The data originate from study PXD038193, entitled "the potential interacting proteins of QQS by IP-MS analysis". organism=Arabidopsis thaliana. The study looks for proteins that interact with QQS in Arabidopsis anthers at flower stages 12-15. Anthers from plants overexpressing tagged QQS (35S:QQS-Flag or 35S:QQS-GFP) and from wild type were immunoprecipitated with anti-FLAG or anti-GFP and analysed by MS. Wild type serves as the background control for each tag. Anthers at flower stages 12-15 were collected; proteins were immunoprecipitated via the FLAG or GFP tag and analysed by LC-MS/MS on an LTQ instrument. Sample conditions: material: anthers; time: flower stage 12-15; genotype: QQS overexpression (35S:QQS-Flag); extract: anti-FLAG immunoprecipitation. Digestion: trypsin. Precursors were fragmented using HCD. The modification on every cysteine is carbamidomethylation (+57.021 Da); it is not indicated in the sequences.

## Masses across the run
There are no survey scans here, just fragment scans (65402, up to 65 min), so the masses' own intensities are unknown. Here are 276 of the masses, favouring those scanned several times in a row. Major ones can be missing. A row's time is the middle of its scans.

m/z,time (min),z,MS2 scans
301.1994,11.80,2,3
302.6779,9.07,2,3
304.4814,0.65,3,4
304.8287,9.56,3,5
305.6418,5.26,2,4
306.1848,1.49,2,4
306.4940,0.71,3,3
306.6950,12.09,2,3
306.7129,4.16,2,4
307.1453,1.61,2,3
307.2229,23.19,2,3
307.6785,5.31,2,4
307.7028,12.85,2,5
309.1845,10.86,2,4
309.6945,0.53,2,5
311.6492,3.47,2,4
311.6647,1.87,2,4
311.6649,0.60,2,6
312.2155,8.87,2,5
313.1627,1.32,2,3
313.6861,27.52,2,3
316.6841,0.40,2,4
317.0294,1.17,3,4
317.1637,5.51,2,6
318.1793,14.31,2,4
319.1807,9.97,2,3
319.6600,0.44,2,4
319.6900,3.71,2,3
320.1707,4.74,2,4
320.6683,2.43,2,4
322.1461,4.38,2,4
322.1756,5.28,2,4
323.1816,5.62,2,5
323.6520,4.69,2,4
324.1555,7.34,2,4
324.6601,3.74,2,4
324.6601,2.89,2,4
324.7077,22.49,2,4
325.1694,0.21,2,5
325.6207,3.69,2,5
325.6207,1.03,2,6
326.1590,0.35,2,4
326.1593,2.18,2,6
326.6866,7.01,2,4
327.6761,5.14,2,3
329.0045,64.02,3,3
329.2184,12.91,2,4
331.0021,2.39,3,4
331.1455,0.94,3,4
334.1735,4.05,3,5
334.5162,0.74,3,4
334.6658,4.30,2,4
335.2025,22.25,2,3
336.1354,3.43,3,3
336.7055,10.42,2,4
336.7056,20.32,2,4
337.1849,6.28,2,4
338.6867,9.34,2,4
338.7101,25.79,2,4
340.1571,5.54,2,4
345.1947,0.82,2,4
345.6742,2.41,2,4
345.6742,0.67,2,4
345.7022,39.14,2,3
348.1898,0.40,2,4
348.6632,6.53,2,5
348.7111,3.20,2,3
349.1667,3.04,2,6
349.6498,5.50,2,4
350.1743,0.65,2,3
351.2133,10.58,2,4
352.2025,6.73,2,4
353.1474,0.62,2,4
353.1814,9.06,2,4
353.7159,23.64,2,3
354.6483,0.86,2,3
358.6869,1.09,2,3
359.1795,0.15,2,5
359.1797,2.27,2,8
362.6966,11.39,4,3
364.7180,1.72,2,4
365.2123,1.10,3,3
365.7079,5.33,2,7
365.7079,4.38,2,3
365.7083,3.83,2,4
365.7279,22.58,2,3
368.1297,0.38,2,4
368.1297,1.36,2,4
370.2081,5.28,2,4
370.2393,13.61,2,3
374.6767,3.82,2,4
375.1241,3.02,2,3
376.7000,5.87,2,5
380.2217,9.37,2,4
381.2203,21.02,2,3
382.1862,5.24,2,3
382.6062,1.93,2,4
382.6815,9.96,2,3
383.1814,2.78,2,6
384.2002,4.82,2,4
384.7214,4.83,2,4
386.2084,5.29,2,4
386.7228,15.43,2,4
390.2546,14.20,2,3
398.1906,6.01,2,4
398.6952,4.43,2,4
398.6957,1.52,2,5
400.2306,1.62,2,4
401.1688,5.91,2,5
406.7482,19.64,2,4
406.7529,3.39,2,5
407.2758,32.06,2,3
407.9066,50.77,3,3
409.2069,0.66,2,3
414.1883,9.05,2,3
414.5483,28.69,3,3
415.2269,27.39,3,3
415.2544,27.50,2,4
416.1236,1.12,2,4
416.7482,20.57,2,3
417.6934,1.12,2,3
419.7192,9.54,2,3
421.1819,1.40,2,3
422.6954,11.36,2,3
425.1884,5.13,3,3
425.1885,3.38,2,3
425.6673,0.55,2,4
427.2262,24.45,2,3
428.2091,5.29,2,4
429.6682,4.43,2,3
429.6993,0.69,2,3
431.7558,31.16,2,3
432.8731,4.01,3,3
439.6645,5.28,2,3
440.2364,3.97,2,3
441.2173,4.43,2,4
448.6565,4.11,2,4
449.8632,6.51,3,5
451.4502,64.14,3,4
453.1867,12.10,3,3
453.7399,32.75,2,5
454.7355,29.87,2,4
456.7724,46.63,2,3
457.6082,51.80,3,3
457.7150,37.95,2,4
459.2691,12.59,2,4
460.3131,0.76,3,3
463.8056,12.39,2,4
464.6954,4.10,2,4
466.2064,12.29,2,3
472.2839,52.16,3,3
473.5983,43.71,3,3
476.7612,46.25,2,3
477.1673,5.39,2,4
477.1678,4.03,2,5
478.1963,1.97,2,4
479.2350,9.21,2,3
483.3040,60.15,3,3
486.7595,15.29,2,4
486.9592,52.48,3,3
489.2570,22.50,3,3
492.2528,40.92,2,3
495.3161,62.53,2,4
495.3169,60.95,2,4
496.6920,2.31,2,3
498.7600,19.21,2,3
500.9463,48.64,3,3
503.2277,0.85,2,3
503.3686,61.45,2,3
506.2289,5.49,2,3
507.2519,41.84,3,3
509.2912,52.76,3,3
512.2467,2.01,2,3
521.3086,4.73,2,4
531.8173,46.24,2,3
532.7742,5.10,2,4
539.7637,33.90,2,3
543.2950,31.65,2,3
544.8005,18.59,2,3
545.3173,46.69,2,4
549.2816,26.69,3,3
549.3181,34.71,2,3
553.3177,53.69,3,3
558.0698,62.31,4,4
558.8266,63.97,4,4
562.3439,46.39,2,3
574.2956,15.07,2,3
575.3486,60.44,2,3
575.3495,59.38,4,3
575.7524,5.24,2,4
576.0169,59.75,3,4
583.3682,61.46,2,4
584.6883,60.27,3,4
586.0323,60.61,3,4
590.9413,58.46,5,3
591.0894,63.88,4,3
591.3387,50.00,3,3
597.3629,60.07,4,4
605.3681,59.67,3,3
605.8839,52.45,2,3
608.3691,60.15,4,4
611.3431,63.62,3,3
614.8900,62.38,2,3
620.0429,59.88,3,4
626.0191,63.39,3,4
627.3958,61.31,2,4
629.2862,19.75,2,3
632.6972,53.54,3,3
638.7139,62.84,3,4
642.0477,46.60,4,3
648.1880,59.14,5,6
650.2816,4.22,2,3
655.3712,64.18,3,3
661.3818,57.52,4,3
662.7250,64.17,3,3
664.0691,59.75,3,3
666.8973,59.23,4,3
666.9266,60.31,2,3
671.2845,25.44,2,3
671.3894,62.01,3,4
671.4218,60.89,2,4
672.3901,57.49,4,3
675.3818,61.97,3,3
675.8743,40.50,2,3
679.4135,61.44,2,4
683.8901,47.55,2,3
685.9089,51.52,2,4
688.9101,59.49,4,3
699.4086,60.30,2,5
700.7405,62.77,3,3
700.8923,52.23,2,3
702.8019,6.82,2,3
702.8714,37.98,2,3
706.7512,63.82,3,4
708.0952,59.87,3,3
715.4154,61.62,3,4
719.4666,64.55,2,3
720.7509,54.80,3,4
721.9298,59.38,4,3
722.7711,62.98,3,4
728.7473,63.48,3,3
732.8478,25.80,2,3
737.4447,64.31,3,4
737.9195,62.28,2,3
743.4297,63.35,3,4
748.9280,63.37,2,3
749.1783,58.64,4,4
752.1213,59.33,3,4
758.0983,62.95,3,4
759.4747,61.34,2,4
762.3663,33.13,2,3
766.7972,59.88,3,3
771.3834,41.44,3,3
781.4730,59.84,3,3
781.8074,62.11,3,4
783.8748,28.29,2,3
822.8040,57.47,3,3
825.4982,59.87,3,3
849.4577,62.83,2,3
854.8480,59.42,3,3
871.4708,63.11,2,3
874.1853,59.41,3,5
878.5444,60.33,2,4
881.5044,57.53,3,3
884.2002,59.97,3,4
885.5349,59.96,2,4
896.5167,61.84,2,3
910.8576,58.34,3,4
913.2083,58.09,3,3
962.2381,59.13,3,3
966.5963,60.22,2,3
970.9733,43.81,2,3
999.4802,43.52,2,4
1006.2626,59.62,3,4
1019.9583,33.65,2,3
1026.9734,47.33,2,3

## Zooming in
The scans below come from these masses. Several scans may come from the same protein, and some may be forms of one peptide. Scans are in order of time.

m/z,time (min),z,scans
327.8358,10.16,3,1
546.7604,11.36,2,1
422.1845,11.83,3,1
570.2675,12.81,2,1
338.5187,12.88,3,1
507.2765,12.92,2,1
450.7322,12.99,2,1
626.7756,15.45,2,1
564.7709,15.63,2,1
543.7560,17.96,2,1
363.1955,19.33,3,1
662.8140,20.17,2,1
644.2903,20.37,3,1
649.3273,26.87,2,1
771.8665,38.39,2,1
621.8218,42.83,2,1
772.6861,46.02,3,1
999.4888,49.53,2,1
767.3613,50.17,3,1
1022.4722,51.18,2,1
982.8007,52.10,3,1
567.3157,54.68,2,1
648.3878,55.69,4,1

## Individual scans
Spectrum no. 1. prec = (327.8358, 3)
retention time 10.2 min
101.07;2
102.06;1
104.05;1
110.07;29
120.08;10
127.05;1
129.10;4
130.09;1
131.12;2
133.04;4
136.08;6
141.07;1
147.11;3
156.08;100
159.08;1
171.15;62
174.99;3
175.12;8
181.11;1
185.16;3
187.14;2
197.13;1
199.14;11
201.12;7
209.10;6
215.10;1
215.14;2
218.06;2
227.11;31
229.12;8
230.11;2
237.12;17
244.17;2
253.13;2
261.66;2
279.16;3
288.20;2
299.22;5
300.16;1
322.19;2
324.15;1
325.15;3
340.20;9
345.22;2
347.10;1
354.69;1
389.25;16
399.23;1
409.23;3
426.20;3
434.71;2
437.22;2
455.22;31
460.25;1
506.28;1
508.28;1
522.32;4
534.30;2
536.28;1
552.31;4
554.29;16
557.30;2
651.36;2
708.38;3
Peptide: CIADHPIR, probability 40%
Source protein: Early nodulin-like protein 17 (ENODL17, Q39131), if the peptide is right
Explained peaks:
* 110.07 = immonium H
* 133.04 = a1
* 175.12 = y1
* 261.66 = y4²⁺
* 288.20 = y2
* 354.69 = y6²⁺
* 522.32 = y4
* 708.38 = y6

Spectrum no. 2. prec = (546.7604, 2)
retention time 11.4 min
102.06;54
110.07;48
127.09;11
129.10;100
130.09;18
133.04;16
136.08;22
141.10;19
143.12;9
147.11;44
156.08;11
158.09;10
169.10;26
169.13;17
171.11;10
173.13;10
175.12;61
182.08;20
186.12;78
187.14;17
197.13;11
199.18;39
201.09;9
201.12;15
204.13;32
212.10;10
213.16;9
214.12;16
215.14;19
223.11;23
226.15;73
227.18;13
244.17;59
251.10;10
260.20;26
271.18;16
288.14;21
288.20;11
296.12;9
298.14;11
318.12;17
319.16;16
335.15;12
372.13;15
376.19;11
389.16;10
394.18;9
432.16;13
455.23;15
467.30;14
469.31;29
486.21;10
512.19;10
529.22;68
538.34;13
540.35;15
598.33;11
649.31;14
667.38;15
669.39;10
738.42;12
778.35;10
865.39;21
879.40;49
Peptide: NVTECIGGSR, probability 99%
Source protein: Phospho-2-dehydro-3-deoxyheptonate aldolase (At1g22410, Q9SK84)
Explained peaks:
* 102.06 = immonium E
* 133.04 = immonium C(cam)
* 158.09 = y1-NH3
* 175.12 = y1
* 186.12 = a2
* 214.12 = b2
* 298.14 = b3-NH3
* 376.19 = y4
* 649.31 = y6
* 778.35 = y7
* 879.40 = y8

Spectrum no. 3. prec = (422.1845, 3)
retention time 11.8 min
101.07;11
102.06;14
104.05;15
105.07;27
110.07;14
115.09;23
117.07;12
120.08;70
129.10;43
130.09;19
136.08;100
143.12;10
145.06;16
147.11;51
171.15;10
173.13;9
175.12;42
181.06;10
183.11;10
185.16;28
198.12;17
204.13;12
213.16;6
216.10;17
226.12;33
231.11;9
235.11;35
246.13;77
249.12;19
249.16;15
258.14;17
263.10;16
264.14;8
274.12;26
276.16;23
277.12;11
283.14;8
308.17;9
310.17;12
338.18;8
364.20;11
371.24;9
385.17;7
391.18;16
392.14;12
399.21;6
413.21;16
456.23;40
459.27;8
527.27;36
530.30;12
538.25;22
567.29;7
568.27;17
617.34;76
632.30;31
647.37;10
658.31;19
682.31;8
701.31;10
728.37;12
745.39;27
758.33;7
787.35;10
Peptide: SQDFEMAGSHR, probability 99%
Source protein: Chaperone protein ClpC2, chloroplastic (CLPC2, Q9SXJ7)
Explained peaks:
* 101.07 = immonium Q
* 102.06 = immonium E
* 104.05 = immonium M
* 110.07 = immonium H
* 120.08 = immonium F
* 175.12 = y1
* 216.10 = b2
* 264.14 = y5²⁺
* 385.17 = y7-H2O²⁺
* 392.14 = int(DFE)
* 399.21 = y3
* 456.23 = y4
* 527.27 = y5
* 658.31 = y6
* 787.35 = y7

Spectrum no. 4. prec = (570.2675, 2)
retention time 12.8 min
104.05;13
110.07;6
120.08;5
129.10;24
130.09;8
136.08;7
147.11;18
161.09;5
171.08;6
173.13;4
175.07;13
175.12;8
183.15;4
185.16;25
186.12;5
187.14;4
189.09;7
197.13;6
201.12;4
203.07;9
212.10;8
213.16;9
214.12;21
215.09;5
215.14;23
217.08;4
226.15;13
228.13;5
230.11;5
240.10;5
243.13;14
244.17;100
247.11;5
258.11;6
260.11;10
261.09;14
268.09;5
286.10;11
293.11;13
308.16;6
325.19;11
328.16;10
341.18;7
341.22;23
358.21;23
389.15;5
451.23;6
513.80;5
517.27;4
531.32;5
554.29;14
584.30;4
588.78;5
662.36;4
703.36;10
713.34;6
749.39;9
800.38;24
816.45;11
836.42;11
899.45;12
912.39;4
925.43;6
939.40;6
Peptide: DSTSSMTSVPK, probability 99%
Source protein: 26S proteasome non-ATPase regulatory subunit 2 homolog B (RPN1B, Q6XJG8)
Explained peaks:
* 104.05 = immonium M
* 129.10 = y1-H2O
* 130.09 = y1-NH3
* 147.11 = y1
* 175.07 = a2
* 203.07 = b2
* 226.15 = y2-H2O
* 244.17 = y2
* 286.10 = b3-H2O
* 531.32 = y5
* 662.36 = y6
* 749.39 = y7
* 836.42 = y8

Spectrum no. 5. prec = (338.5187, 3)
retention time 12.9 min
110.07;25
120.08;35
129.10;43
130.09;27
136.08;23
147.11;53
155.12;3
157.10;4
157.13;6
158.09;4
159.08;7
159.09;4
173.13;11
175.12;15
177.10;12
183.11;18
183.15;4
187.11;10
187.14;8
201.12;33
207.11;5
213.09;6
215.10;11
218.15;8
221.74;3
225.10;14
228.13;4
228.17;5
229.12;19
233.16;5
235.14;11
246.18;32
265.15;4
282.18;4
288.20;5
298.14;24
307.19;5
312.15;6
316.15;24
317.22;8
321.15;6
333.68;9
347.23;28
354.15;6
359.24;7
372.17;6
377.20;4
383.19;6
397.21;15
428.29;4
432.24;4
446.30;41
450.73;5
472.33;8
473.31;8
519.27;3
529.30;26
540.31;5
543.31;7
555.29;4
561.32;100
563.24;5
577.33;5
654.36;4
Peptide: IFSHPDVAK, probability 99%
Source protein: Glutamine synthetase cytosolic isozyme 1-3 (GLN1-3, Q9LVI8)
Explained peaks:
* 110.07 = immonium H
* 120.08 = immonium F
* 129.10 = y1-H2O
* 130.09 = y1-NH3
* 147.11 = y1
* 201.12 = y2-NH3
* 218.15 = y2
* 233.16 = a2
* 265.15 = y5²⁺
* 312.15 = int(PDV)
* 317.22 = y3
* 333.68 = y6²⁺
* 354.15 = int(FSH-H2O)
* 372.17 = int(FSH)
* 377.20 = y7²⁺
* 383.19 = int(PDVA)
* 432.24 = y4
* 450.73 = y8²⁺
* 529.30 = y5

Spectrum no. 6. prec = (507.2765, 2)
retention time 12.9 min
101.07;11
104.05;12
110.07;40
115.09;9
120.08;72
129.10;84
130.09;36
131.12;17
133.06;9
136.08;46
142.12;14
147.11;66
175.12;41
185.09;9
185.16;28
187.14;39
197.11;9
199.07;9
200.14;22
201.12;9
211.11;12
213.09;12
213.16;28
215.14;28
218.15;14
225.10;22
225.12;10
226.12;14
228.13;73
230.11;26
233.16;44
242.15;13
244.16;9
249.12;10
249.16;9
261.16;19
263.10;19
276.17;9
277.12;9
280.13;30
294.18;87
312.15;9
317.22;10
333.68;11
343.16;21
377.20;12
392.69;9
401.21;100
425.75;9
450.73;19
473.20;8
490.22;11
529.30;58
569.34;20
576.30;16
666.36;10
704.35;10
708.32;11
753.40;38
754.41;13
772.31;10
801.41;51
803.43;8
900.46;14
The same neutral mass as scan 5, at another charge and at about the same time. The peaks in common include scan 5's y1, y2, y3, y5, y6²⁺, y7²⁺ and y8²⁺.
Peptide: IFSHPDVAK, probability 99%
Source protein: Glutamine synthetase cytosolic isozyme 1-3 (GLN1-3, Q9LVI8)
Explained peaks:
* 110.07 = immonium H
* 120.08 = immonium F
* 129.10 = y1-H2O
* 130.09 = y1-NH3
* 147.11 = y1
* 200.14 = y2-H2O
* 201.12 = y2-NH3
* 218.15 = y2
* 233.16 = a2
* 261.16 = b2
* 312.15 = int(PDV)
* 317.22 = y3
* 333.68 = y6²⁺
* 377.20 = y7²⁺
* 450.73 = y8²⁺
* 529.30 = y5
* 666.36 = y6
* 753.40 = y7
* 900.46 = y8

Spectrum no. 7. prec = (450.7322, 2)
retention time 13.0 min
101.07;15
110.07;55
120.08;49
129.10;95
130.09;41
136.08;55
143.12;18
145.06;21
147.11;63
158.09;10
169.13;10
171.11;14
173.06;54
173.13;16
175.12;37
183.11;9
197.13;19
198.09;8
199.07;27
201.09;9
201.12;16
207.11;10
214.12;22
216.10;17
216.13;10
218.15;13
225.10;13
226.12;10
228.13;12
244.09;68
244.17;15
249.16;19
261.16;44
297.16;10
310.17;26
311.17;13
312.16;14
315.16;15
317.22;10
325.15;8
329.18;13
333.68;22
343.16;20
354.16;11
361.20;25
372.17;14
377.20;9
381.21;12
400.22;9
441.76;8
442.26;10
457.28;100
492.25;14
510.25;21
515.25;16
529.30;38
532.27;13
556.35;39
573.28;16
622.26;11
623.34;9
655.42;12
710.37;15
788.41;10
Compared with scan 5, this peptide measures about 113.08 Da lighter. Recurring here: that scan's y1, y2, y3, y5, y6²⁺ and y7²⁺.
Peptide: FSHPDVAK, probability 99%
Source protein: Glutamine synthetase cytosolic isozyme 1-3 (GLN1-3, Q9LVI8)
Explained peaks:
* 110.07 = immonium H
* 120.08 = immonium F
* 129.10 = y1-H2O
* 130.09 = y1-NH3
* 147.11 = y1
* 201.12 = y2-NH3
* 207.11 = a2
* 218.15 = y2
* 317.22 = y3
* 333.68 = y6²⁺
* 354.16 = b3-H2O
* 372.17 = b3
* 377.20 = y7²⁺
* 529.30 = y5

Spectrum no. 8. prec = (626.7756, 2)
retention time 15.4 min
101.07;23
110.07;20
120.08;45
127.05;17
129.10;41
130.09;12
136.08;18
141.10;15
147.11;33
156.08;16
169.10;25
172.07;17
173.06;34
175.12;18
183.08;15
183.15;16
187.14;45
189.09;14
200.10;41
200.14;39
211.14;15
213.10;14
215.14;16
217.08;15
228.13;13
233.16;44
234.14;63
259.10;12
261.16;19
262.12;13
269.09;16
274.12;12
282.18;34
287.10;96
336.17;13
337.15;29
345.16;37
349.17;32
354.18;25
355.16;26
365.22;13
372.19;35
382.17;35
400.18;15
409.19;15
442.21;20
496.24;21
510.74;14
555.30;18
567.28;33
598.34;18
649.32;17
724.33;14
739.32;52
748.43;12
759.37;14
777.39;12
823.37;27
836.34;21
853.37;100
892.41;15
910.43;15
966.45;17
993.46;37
Peptide: GDNINGDAFDSK, probability 99%
Source protein: Phospho-2-dehydro-3-deoxyheptonate aldolase (At1g22410, Q9SK84)
Explained peaks:
* 120.08 = immonium F
* 129.10 = y1-H2O
* 130.09 = y1-NH3
* 147.11 = y1
* 173.06 = b2
* 234.14 = y2
* 259.10 = a3
* 269.09 = b3-H2O
* 287.10 = b3
* 349.17 = y3
* 372.19 = a4
* 382.17 = b4-H2O
* 400.18 = b4
* 496.24 = y4
* 567.28 = y5
* 739.32 = y7
* 836.34 = y8-NH3
* 853.37 = y8
* 966.45 = y9

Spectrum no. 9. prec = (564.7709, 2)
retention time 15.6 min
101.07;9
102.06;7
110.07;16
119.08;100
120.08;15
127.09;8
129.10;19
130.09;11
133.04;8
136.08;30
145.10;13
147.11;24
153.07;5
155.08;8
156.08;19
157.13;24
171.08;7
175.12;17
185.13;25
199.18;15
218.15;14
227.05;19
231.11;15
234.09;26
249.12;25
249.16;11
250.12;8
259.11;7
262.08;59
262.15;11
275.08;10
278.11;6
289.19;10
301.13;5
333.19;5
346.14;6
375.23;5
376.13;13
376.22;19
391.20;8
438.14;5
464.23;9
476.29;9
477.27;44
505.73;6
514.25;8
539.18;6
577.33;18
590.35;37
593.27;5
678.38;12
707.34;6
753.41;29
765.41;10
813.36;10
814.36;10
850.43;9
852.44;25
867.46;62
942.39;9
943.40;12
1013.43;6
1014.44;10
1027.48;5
Peptide: TCNYLTSAAK, probability 99%
Source protein: 26S proteasome non-ATPase regulatory subunit 2 homolog B (RPN1B, Q6XJG8)
Explained peaks:
* 129.10 = y1-H2O
* 130.09 = y1-NH3
* 133.04 = immonium C(cam)
* 136.08 = immonium Y
* 147.11 = y1
* 218.15 = y2
* 234.09 = a2
* 262.08 = b2
* 275.08 = int(CN)
* 278.11 = int(NY)
* 289.19 = y3
* 376.13 = b3
* 376.22 = y4
* 391.20 = int(NYL)
* 438.14 = int(CNY)
* 477.27 = y5
* 505.73 = y9-NH3²⁺
* 514.25 = y9²⁺
* 539.18 = b4
* 590.35 = y6
* 753.41 = y7
* 850.43 = y8-NH3
* 867.46 = y8
* 1027.48 = y9

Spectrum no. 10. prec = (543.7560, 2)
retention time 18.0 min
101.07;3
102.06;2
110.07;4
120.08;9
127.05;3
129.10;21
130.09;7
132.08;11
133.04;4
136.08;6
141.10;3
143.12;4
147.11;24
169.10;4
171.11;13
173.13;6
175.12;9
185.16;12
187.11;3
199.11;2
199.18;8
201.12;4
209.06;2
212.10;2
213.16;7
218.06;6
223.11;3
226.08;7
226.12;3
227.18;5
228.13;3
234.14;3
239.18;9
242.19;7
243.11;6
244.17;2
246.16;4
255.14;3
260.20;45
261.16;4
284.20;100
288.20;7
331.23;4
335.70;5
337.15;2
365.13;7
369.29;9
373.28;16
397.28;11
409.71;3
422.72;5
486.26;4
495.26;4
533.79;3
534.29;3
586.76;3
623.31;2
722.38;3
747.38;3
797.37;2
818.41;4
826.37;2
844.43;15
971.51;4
Peptide: CGFVQYANK, probability 99%
Source protein: Polyadenylate-binding protein RBP45A (RBP45A, Q9FPJ8)
Explained peaks:
* 101.07 = immonium Q
* 120.08 = immonium F
* 129.10 = y1-H2O
* 130.09 = y1-NH3
* 133.04 = a1
* 136.08 = immonium Y
* 147.11 = y1
* 218.06 = b2
* 261.16 = y2
* 365.13 = b3
* 495.26 = y4
* 623.31 = y5
* 722.38 = y6

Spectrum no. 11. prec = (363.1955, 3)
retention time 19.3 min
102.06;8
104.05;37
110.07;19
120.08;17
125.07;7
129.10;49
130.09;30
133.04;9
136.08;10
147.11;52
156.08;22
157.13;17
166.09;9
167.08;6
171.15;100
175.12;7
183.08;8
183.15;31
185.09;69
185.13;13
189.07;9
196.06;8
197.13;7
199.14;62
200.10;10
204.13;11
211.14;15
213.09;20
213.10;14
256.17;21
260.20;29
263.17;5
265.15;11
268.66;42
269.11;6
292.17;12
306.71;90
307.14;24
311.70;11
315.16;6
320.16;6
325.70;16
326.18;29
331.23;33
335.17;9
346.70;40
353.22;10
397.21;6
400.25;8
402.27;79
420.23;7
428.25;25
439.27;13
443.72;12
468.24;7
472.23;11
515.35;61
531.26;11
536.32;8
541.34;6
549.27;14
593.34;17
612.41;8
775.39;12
Peptide: IAQGFVHMGK, probability 99%
Source protein: 26S proteasome non-ATPase regulatory subunit 2 homolog B (RPN1B, Q6XJG8)
Explained peaks:
* 104.05 = immonium M
* 110.07 = immonium H
* 120.08 = immonium F
* 129.10 = y1-H2O
* 130.09 = y1-NH3
* 147.11 = y1
* 157.13 = a2
* 185.13 = b2
* 204.13 = y2
* 335.17 = y3
* 443.72 = y8-NH3²⁺
* 472.23 = y4
* 775.39 = y7

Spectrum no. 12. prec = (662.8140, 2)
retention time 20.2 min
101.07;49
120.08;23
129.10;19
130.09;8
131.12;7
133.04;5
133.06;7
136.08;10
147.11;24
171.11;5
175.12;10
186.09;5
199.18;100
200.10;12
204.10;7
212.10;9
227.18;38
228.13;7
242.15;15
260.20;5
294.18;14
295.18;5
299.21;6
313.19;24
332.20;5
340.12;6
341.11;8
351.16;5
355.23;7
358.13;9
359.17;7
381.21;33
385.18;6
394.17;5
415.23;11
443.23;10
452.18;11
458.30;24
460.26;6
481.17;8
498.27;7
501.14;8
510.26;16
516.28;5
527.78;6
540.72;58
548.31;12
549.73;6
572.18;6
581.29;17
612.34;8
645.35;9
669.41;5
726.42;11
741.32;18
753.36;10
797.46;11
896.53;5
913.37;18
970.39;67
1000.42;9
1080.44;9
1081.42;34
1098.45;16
Peptide: LLQGGDCAESFK, probability 99%
Source protein: Phospho-2-dehydro-3-deoxyheptonate aldolase (At1g22410, Q9SK84)
Explained peaks:
* 101.07 = immonium Q
* 120.08 = immonium F
* 129.10 = y1-H2O
* 130.09 = y1-NH3
* 133.04 = immonium C(cam)
* 147.11 = y1
* 186.09 = int(QG)
* 199.18 = a2
* 227.18 = b2
* 242.15 = int(LQ)
* 294.18 = y2
* 355.23 = b3
* 358.13 = int(QGGD)
* 381.21 = y3
* 510.26 = y4
* 540.72 = y10-H2O²⁺
* 549.73 = y10²⁺
* 581.29 = y5
* 741.32 = y6
* 913.37 = y8
* 970.39 = y9
* 1080.44 = y10-H2O
* 1081.42 = y10-NH3
* 1098.45 = y10

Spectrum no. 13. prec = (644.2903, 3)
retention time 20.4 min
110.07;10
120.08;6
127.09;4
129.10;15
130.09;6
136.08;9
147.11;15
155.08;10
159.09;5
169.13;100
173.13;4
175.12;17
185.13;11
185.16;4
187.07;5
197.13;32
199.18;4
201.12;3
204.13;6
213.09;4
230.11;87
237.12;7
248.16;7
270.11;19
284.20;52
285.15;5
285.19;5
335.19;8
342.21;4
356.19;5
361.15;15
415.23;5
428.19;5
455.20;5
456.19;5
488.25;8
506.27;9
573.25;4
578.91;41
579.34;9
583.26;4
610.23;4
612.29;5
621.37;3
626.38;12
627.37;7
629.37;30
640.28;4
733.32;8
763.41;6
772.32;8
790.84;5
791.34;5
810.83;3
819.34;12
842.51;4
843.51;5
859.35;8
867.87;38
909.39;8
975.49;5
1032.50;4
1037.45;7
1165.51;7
Peptide: PVPGDWNGAGAHCNYSTK, probability 99%
Source protein: Glutamine synthetase cytosolic isozyme 1-3 (GLN1-3, Q9LVI8)
Explained peaks:
* 110.07 = immonium H
* 127.09 = int(PG-CO)
* 129.10 = y1-H2O
* 130.09 = y1-NH3
* 136.08 = immonium Y
* 147.11 = y1
* 155.08 = int(PG)
* 159.09 = immonium W
* 169.13 = a2
* 197.13 = b2
* 248.16 = y2
* 270.11 = int(PGD)
* 335.19 = y3
* 455.20 = y7²⁺
* 456.19 = int(PGDW)
* 578.91 = y16³⁺
* 583.26 = y11²⁺
* 612.29 = y5
* 640.28 = y12²⁺
* 733.32 = y13²⁺
* 772.32 = y6
* 790.84 = y14²⁺
* 791.34 = y14²⁺ 13C
* 810.83 = y15-NH3²⁺
* 819.34 = y15²⁺
* 859.35 = y16-NH3²⁺
* 867.87 = y16²⁺
* 909.39 = y7
* 1037.45 = y9
* 1165.51 = y11

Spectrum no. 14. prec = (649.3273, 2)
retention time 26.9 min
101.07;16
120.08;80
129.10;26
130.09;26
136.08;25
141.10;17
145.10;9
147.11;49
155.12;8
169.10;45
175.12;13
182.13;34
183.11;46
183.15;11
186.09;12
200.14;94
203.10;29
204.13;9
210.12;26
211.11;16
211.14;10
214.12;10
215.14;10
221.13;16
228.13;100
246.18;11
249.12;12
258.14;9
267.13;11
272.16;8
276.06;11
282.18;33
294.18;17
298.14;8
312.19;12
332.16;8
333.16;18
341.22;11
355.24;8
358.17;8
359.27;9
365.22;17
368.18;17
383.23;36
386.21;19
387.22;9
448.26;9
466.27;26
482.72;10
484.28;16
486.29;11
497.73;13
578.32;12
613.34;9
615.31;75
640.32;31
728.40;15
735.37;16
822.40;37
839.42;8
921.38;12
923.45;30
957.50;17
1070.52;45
Peptide: QVFTSCTDLVK, probability 99%
Source protein: 26S proteasome non-ATPase regulatory subunit 2 homolog B (RPN1B, Q6XJG8)
Explained peaks:
* 101.07 = a1
* 120.08 = immonium F
* 129.10 = y1-H2O
* 130.09 = y1-NH3
* 147.11 = y1
* 200.14 = a2
* 210.12 = b2-H2O
* 211.11 = b2-NH3
* 221.13 = int(FT-CO)
* 228.13 = b2
* 246.18 = y2
* 249.12 = int(FT)
* 358.17 = b3-NH3
* 359.27 = y3
* 640.32 = prec-H2O²⁺
* 735.37 = y6
* 822.40 = y7
* 921.38 = b8-H2O
* 923.45 = y8
* 1070.52 = y9
Likely also present: INLTQIPNQEK (2+), giving b3 341.22, y5 615.31, y6 728.40, y8 957.50

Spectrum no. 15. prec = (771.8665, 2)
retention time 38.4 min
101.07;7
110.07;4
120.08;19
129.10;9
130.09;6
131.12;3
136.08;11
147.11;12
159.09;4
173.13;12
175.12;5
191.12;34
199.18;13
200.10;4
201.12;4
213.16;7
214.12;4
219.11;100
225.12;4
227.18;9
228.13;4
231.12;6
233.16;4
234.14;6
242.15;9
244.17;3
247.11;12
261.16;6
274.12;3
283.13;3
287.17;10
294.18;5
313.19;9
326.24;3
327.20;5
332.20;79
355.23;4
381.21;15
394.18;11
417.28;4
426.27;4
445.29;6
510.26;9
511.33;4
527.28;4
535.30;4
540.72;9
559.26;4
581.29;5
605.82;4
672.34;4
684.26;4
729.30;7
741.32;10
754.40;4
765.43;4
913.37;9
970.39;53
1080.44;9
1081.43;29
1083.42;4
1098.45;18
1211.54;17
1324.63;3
Relative to scan 12, this peptide measures about 218.11 Da heavier. The peaks in common include that scan's y2, y3, y4, y5, y6, y8, y9 and y10.
Peptide: AFLLQGGDCAESFK, probability 99%
Source protein: Phospho-2-dehydro-3-deoxyheptonate aldolase (At1g22410, Q9SK84)
Explained peaks:
* 101.07 = immonium Q
* 120.08 = immonium F
* 129.10 = y1-H2O
* 130.09 = y1-NH3
* 147.11 = y1
* 191.12 = a2
* 199.18 = int(LL-CO)
* 219.11 = b2
* 227.18 = int(LL)
* 233.16 = int(FL-CO)
* 242.15 = int(LQ)
* 261.16 = int(FL)
* 294.18 = y2
* 332.20 = b3
* 355.23 = int(LLQ)
* 381.21 = y3
* 510.26 = y4
* 540.72 = y10-H2O²⁺
* 581.29 = y5
* 741.32 = y6
* 913.37 = y8
* 970.39 = y9
* 1080.44 = y10-H2O
* 1081.43 = y10-NH3
* 1098.45 = y10
* 1211.54 = y11
* 1324.63 = y12

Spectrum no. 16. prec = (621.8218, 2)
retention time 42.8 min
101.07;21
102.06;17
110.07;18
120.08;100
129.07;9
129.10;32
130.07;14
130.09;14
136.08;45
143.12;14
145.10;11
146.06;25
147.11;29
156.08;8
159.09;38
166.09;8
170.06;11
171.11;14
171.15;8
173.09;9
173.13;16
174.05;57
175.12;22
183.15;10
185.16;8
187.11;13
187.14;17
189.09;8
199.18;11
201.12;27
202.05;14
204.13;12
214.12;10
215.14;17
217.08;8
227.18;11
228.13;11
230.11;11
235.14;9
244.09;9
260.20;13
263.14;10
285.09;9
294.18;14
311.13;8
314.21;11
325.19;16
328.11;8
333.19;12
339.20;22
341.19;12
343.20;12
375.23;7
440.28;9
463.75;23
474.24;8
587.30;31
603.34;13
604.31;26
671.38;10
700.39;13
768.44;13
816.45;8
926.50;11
Peptide: WDQLLPDDLK, probability 90%
Source protein: hypothetical protein (AT9943_LOCUS16255, A0A7G2EZI5)
Explained peaks:
* 101.07 = immonium Q
* 129.10 = y1-H2O
* 130.09 = y1-NH3
* 147.11 = y1
* 159.09 = immonium W
* 260.20 = y2
* 375.23 = y3
* 587.30 = y5
* 700.39 = y6

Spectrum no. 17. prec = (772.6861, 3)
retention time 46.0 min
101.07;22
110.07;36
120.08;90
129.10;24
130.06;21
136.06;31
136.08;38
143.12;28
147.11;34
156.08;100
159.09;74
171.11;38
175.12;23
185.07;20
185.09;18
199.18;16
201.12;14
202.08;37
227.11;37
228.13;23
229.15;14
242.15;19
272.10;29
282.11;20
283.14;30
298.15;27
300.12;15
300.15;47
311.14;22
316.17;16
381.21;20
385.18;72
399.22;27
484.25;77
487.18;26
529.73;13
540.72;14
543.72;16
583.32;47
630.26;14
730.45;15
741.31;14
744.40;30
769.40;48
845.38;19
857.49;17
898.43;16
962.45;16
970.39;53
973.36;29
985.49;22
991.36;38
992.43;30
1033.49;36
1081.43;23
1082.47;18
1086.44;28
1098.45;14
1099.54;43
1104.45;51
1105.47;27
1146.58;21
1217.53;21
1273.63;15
Relative to scan 15, this peptide measures about 773.32 Da heavier. Shared peaks include scan 15's y1, y3, y6, y9 and y10.
Peptide: LGQAAM[Oxidation]GEAFLLQGGDCAESFK, probability 90%
Source protein: Phospho-2-dehydro-3-deoxyheptonate aldolase (At1g22410, Q9SK84)
Explained peaks:
* 101.07 = immonium Q
* 120.08 = immonium F
* 129.10 = y1-H2O
* 143.12 = a2
* 147.11 = y1
* 171.11 = b2
* 381.21 = y3
* 540.72 = y10-H2O²⁺
* 741.31 = y6
* 845.38 = b9
* 970.39 = y9
* 1081.43 = y10-NH3
* 1098.45 = y10

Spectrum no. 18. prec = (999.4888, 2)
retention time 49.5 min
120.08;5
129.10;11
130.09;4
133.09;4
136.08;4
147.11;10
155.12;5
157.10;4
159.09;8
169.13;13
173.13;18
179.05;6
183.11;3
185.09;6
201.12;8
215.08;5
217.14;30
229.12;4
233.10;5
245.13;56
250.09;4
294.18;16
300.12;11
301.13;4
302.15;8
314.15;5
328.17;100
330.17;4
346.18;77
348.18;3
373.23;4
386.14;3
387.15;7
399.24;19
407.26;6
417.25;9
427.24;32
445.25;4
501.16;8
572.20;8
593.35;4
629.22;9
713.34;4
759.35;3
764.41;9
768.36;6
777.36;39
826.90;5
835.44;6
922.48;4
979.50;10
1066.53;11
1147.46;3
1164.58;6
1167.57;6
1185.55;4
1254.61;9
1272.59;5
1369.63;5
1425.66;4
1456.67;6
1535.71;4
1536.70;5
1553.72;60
Peptide: LMTVPSDSTSGSAGNWLFK, probability 99%
Source protein: 26S proteasome non-ATPase regulatory subunit 2 homolog B (RPN1B, Q6XJG8)
Explained peaks:
* 120.08 = immonium F
* 129.10 = y1-H2O
* 130.09 = y1-NH3
* 147.11 = y1
* 157.10 = int(PS-CO)
* 159.09 = immonium W
* 173.13 = int(TV-CO)
* 183.11 = int(TV-H2O)
* 185.09 = int(PS)
* 201.12 = int(TV)
* 215.08 = int(MT-H2O)
* 217.14 = a2
* 233.10 = int(MT)
* 245.13 = b2
* 294.18 = y2
* 300.12 = int(PSD)
* 328.17 = b3-H2O
* 346.18 = b3
* 387.15 = int(PSDS)
* 407.26 = y3
* 417.25 = a4
* 427.24 = b4-H2O
* 445.25 = b4
* 764.41 = y6
* 768.36 = y15-H2O²⁺
* 777.36 = y15²⁺
* 826.90 = y16²⁺
* 835.44 = y7
* 922.48 = y8
* 979.50 = y9
* 1066.53 = y10
* 1167.57 = y11
* 1254.61 = y12
* 1369.63 = y13
* 1456.67 = y14
* 1535.71 = y15-H2O
* 1536.70 = y15-NH3
* 1553.72 = y15

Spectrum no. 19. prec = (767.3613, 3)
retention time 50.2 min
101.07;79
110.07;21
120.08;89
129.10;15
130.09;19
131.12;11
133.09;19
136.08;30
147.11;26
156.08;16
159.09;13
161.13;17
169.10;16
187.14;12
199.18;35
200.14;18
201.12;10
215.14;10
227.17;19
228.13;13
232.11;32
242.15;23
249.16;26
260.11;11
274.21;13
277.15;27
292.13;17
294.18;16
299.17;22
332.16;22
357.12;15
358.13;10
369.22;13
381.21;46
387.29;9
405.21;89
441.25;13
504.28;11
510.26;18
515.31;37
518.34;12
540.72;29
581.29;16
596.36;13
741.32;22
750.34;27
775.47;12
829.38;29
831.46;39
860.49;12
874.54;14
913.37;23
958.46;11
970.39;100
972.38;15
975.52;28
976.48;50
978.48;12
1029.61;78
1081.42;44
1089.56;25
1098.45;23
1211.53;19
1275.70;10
Relative to scan 17, this peptide measures about 15.97 Da lighter. The peaks in common include scan 17's y1, y3, y6, y9 and y10.
Peptide: LGQAAMGEAFLLQGGDCAESFK, probability 99%
Source protein: Phospho-2-dehydro-3-deoxyheptonate aldolase (At1g22410, Q9SK84)
Explained peaks:
* 101.07 = immonium Q
* 120.08 = immonium F
* 129.10 = y1-H2O
* 130.09 = y1-NH3
* 147.11 = y1
* 260.11 = int(AMG)
* 277.15 = y2-NH3
* 294.18 = y2
* 299.17 = b3
* 358.13 = int(QGGD)
* 381.21 = y3
* 441.25 = b5
* 510.26 = y4
* 540.72 = y10-H2O²⁺
* 581.29 = y5
* 741.32 = y6
* 829.38 = b9
* 913.37 = y8
* 970.39 = y9
* 1081.42 = y10-NH3
* 1098.45 = y10
* 1211.53 = y11

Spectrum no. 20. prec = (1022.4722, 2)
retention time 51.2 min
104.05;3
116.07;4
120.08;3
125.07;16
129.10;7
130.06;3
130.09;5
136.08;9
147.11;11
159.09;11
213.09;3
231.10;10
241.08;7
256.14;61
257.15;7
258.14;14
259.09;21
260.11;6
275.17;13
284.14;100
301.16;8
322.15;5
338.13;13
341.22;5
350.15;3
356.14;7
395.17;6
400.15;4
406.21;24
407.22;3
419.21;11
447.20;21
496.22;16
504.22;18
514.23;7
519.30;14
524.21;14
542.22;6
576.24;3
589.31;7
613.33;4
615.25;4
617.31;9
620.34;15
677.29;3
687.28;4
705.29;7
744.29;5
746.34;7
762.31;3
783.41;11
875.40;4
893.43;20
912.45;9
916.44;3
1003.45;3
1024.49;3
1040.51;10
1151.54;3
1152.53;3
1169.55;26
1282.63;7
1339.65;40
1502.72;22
Peptide: EEPWYGIEQEYTLMQK, probability 99%
Source protein: Glutamine synthetase cytosolic isozyme 1-3 (GLN1-3, Q9LVI8)
Explained peaks:
* 104.05 = immonium M
* 129.10 = y1-H2O
* 130.09 = y1-NH3
* 136.08 = immonium Y
* 147.11 = y1
* 159.09 = immonium W
* 231.10 = a2
* 241.08 = b2-H2O
* 256.14 = int(PW-CO)
* 258.14 = y2-NH3
* 259.09 = b2
* 260.11 = int(MQ)
* 275.17 = y2
* 284.14 = int(PW)
* 322.15 = int(WY-CO)
* 338.13 = b3-H2O
* 350.15 = int(WY)
* 356.14 = b3
* 406.21 = y3
* 447.20 = int(PWY)
* 504.22 = int(PWYG)
* 514.23 = a4
* 519.30 = y4
* 524.21 = b4-H2O
* 542.22 = b4
* 576.24 = int(EPWY)
* 617.31 = int(PWYGI)
* 620.34 = y5
* 677.29 = a5
* 687.28 = b5-H2O
* 705.29 = b5
* 744.29 = b6-H2O
* 762.31 = b6
* 783.41 = y6
* 875.40 = b7
* 893.43 = y14²⁺
* 912.45 = y7
* 1040.51 = y8
* 1151.54 = y9-H2O
* 1152.53 = y9-H2O 13C
* 1169.55 = y9
* 1282.63 = y10
* 1339.65 = y11
* 1502.72 = y12

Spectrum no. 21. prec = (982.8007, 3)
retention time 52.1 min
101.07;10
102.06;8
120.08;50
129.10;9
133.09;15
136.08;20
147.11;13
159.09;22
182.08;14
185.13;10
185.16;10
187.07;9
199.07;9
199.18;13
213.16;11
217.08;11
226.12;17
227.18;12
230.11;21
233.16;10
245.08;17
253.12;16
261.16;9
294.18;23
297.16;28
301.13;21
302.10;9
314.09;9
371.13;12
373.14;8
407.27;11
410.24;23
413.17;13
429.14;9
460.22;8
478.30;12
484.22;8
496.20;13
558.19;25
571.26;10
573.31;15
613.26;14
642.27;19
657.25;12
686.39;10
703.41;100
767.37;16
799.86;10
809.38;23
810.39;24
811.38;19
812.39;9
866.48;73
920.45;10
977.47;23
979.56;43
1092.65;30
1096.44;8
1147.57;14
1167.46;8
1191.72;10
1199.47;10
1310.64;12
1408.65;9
Peptide: WNYDGSSTGQAAGEDSEVILYPQAIFK, probability 90%
Source protein: Glutamine synthetase cytosolic isozyme 1-3 (GLN1-3, Q9LVI8)
Explained peaks:
* 101.07 = immonium Q
* 102.06 = immonium E
* 120.08 = immonium F
* 129.10 = y1-H2O
* 136.08 = immonium Y
* 147.11 = y1
* 159.09 = immonium W
* 185.13 = int(AI)
* 185.16 = int(VI-CO)
* 187.07 = int(GE)
* 199.07 = int(SE-H2O)
* 199.18 = int(IL-CO)
* 213.16 = int(VI)
* 217.08 = int(SE)
* 226.12 = int(PQ)
* 227.18 = int(IL)
* 233.16 = int(IF-CO)
* 245.08 = int(ED)
* 261.16 = int(IF)
* 294.18 = y2
* 297.16 = int(PQA)
* 301.13 = b2
* 302.10 = int(GED)
* 373.14 = int(AGED)
* 407.27 = y3
* 410.24 = int(PQAI)
* 460.22 = int(YPQA)
* 478.30 = y4
* 686.39 = y6-NH3
* 703.41 = y6
* 866.48 = y7
* 979.56 = y8
* 1092.65 = y9
* 1096.44 = b10
* 1147.57 = y22-NH3²⁺
* 1167.46 = b11
* 1191.72 = y10

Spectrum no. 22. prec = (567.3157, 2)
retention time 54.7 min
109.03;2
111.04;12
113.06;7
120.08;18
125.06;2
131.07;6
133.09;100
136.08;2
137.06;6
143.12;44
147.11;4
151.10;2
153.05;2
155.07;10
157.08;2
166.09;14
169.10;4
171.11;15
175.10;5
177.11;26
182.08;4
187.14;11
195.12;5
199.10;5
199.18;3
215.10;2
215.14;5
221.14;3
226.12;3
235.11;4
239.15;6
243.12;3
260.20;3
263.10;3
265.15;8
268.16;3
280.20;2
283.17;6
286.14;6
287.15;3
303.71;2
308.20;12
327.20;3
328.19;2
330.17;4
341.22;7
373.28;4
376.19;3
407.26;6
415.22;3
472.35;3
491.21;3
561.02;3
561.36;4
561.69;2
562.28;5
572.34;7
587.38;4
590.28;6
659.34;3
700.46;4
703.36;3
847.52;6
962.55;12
Peptide: TIEAFPPIVF, probability 85%
Source protein: Phospho-2-dehydro-3-deoxyheptonate aldolase (At1g22410, Q9SK84)
Explained peaks:
* 120.08 = immonium F
* 166.09 = y1
* 187.14 = a2
* 215.14 = b2
* 265.15 = y2
* 415.22 = b4
* 562.28 = b5
* 572.34 = y5
* 659.34 = b6

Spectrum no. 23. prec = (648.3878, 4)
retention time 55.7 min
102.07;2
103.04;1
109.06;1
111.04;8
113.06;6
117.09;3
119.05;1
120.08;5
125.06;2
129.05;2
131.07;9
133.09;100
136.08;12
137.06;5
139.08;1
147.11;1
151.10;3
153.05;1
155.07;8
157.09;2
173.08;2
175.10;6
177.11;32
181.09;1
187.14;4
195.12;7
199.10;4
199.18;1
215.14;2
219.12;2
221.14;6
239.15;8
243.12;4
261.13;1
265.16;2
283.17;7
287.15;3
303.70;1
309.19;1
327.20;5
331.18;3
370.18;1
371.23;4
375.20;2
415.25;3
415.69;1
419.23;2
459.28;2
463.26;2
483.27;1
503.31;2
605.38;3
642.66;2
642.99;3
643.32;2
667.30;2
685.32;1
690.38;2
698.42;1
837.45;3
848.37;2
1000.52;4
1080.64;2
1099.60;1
Peptide: no peptide assigned

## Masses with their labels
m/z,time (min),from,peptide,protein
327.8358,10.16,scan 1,CIADHPIR (only a guess),"ENODL17, if the peptide is right"
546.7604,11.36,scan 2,NVTECIGGSR,Phospho-2-dehydro-3-deoxyheptonate aldolase (Q9SK84)
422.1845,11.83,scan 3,SQDFEMAGSHR,CLPC2
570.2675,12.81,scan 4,DSTSSMTSVPK,RPN1B
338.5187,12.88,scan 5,IFSHPDVAK,GLN1-3
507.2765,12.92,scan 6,IFSHPDVAK,GLN1-3
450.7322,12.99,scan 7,FSHPDVAK,GLN1-3
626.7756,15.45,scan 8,GDNINGDAFDSK,Phospho-2-dehydro-3-deoxyheptonate aldolase (Q9SK84)
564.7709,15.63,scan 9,TCNYLTSAAK,RPN1B
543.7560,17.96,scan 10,CGFVQYANK,RBP45A
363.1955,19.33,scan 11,IAQGFVHMGK,RPN1B
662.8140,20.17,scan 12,LLQGGDCAESFK,Phospho-2-dehydro-3-deoxyheptonate aldolase (Q9SK84)
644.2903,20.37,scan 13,PVPGDWNGAGAHCNYSTK,GLN1-3
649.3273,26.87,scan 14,QVFTSCTDLVK,RPN1B
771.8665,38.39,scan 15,AFLLQGGDCAESFK,Phospho-2-dehydro-3-deoxyheptonate aldolase (Q9SK84)
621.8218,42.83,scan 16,WDQLLPDDLK,hypothetical protein (A0A7G2EZI5)
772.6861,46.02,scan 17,LGQAAM[Oxidation]GEAFLLQGGDCAESFK,Phospho-2-dehydro-3-deoxyheptonate aldolase (Q9SK84)
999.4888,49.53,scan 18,LMTVPSDSTSGSAGNWLFK,RPN1B
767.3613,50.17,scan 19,LGQAAMGEAFLLQGGDCAESFK,Phospho-2-dehydro-3-deoxyheptonate aldolase (Q9SK84)
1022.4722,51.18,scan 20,EEPWYGIEQEYTLMQK,GLN1-3
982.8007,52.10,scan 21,WNYDGSSTGQAAGEDSEVILYPQAIFK,GLN1-3
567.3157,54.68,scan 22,TIEAFPPIVF,Phospho-2-dehydro-3-deoxyheptonate aldolase (Q9SK84)
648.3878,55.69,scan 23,unassigned,-

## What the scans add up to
- Scans 2, 8, 12, 15, 17, 19 and 22: 6 peptides of Phospho-2-dehydro-3-deoxyheptonate aldolase (At1g22410, Q9SK84). These scans cover residues 103-112, 123-144, 204-215 and 470-479 of its 527 residues.
- Scans 4, 9, 11, 14 and 18: 5 peptides of 26S proteasome non-ATPase regulatory subunit 2 homolog B (RPN1B, Q6XJG8). These scans cover residues 78-88, 224-233, 275-285, 388-406 and 746-755 of its 891 residues.
- Scans 5, 6, 7, 13, 20 and 21: 5 peptides of Glutamine synthetase cytosolic isozyme 1-3 (GLN1-3, Q9LVI8). These scans cover residues 53-79, 113-137 and 238-255 of its 354 residues.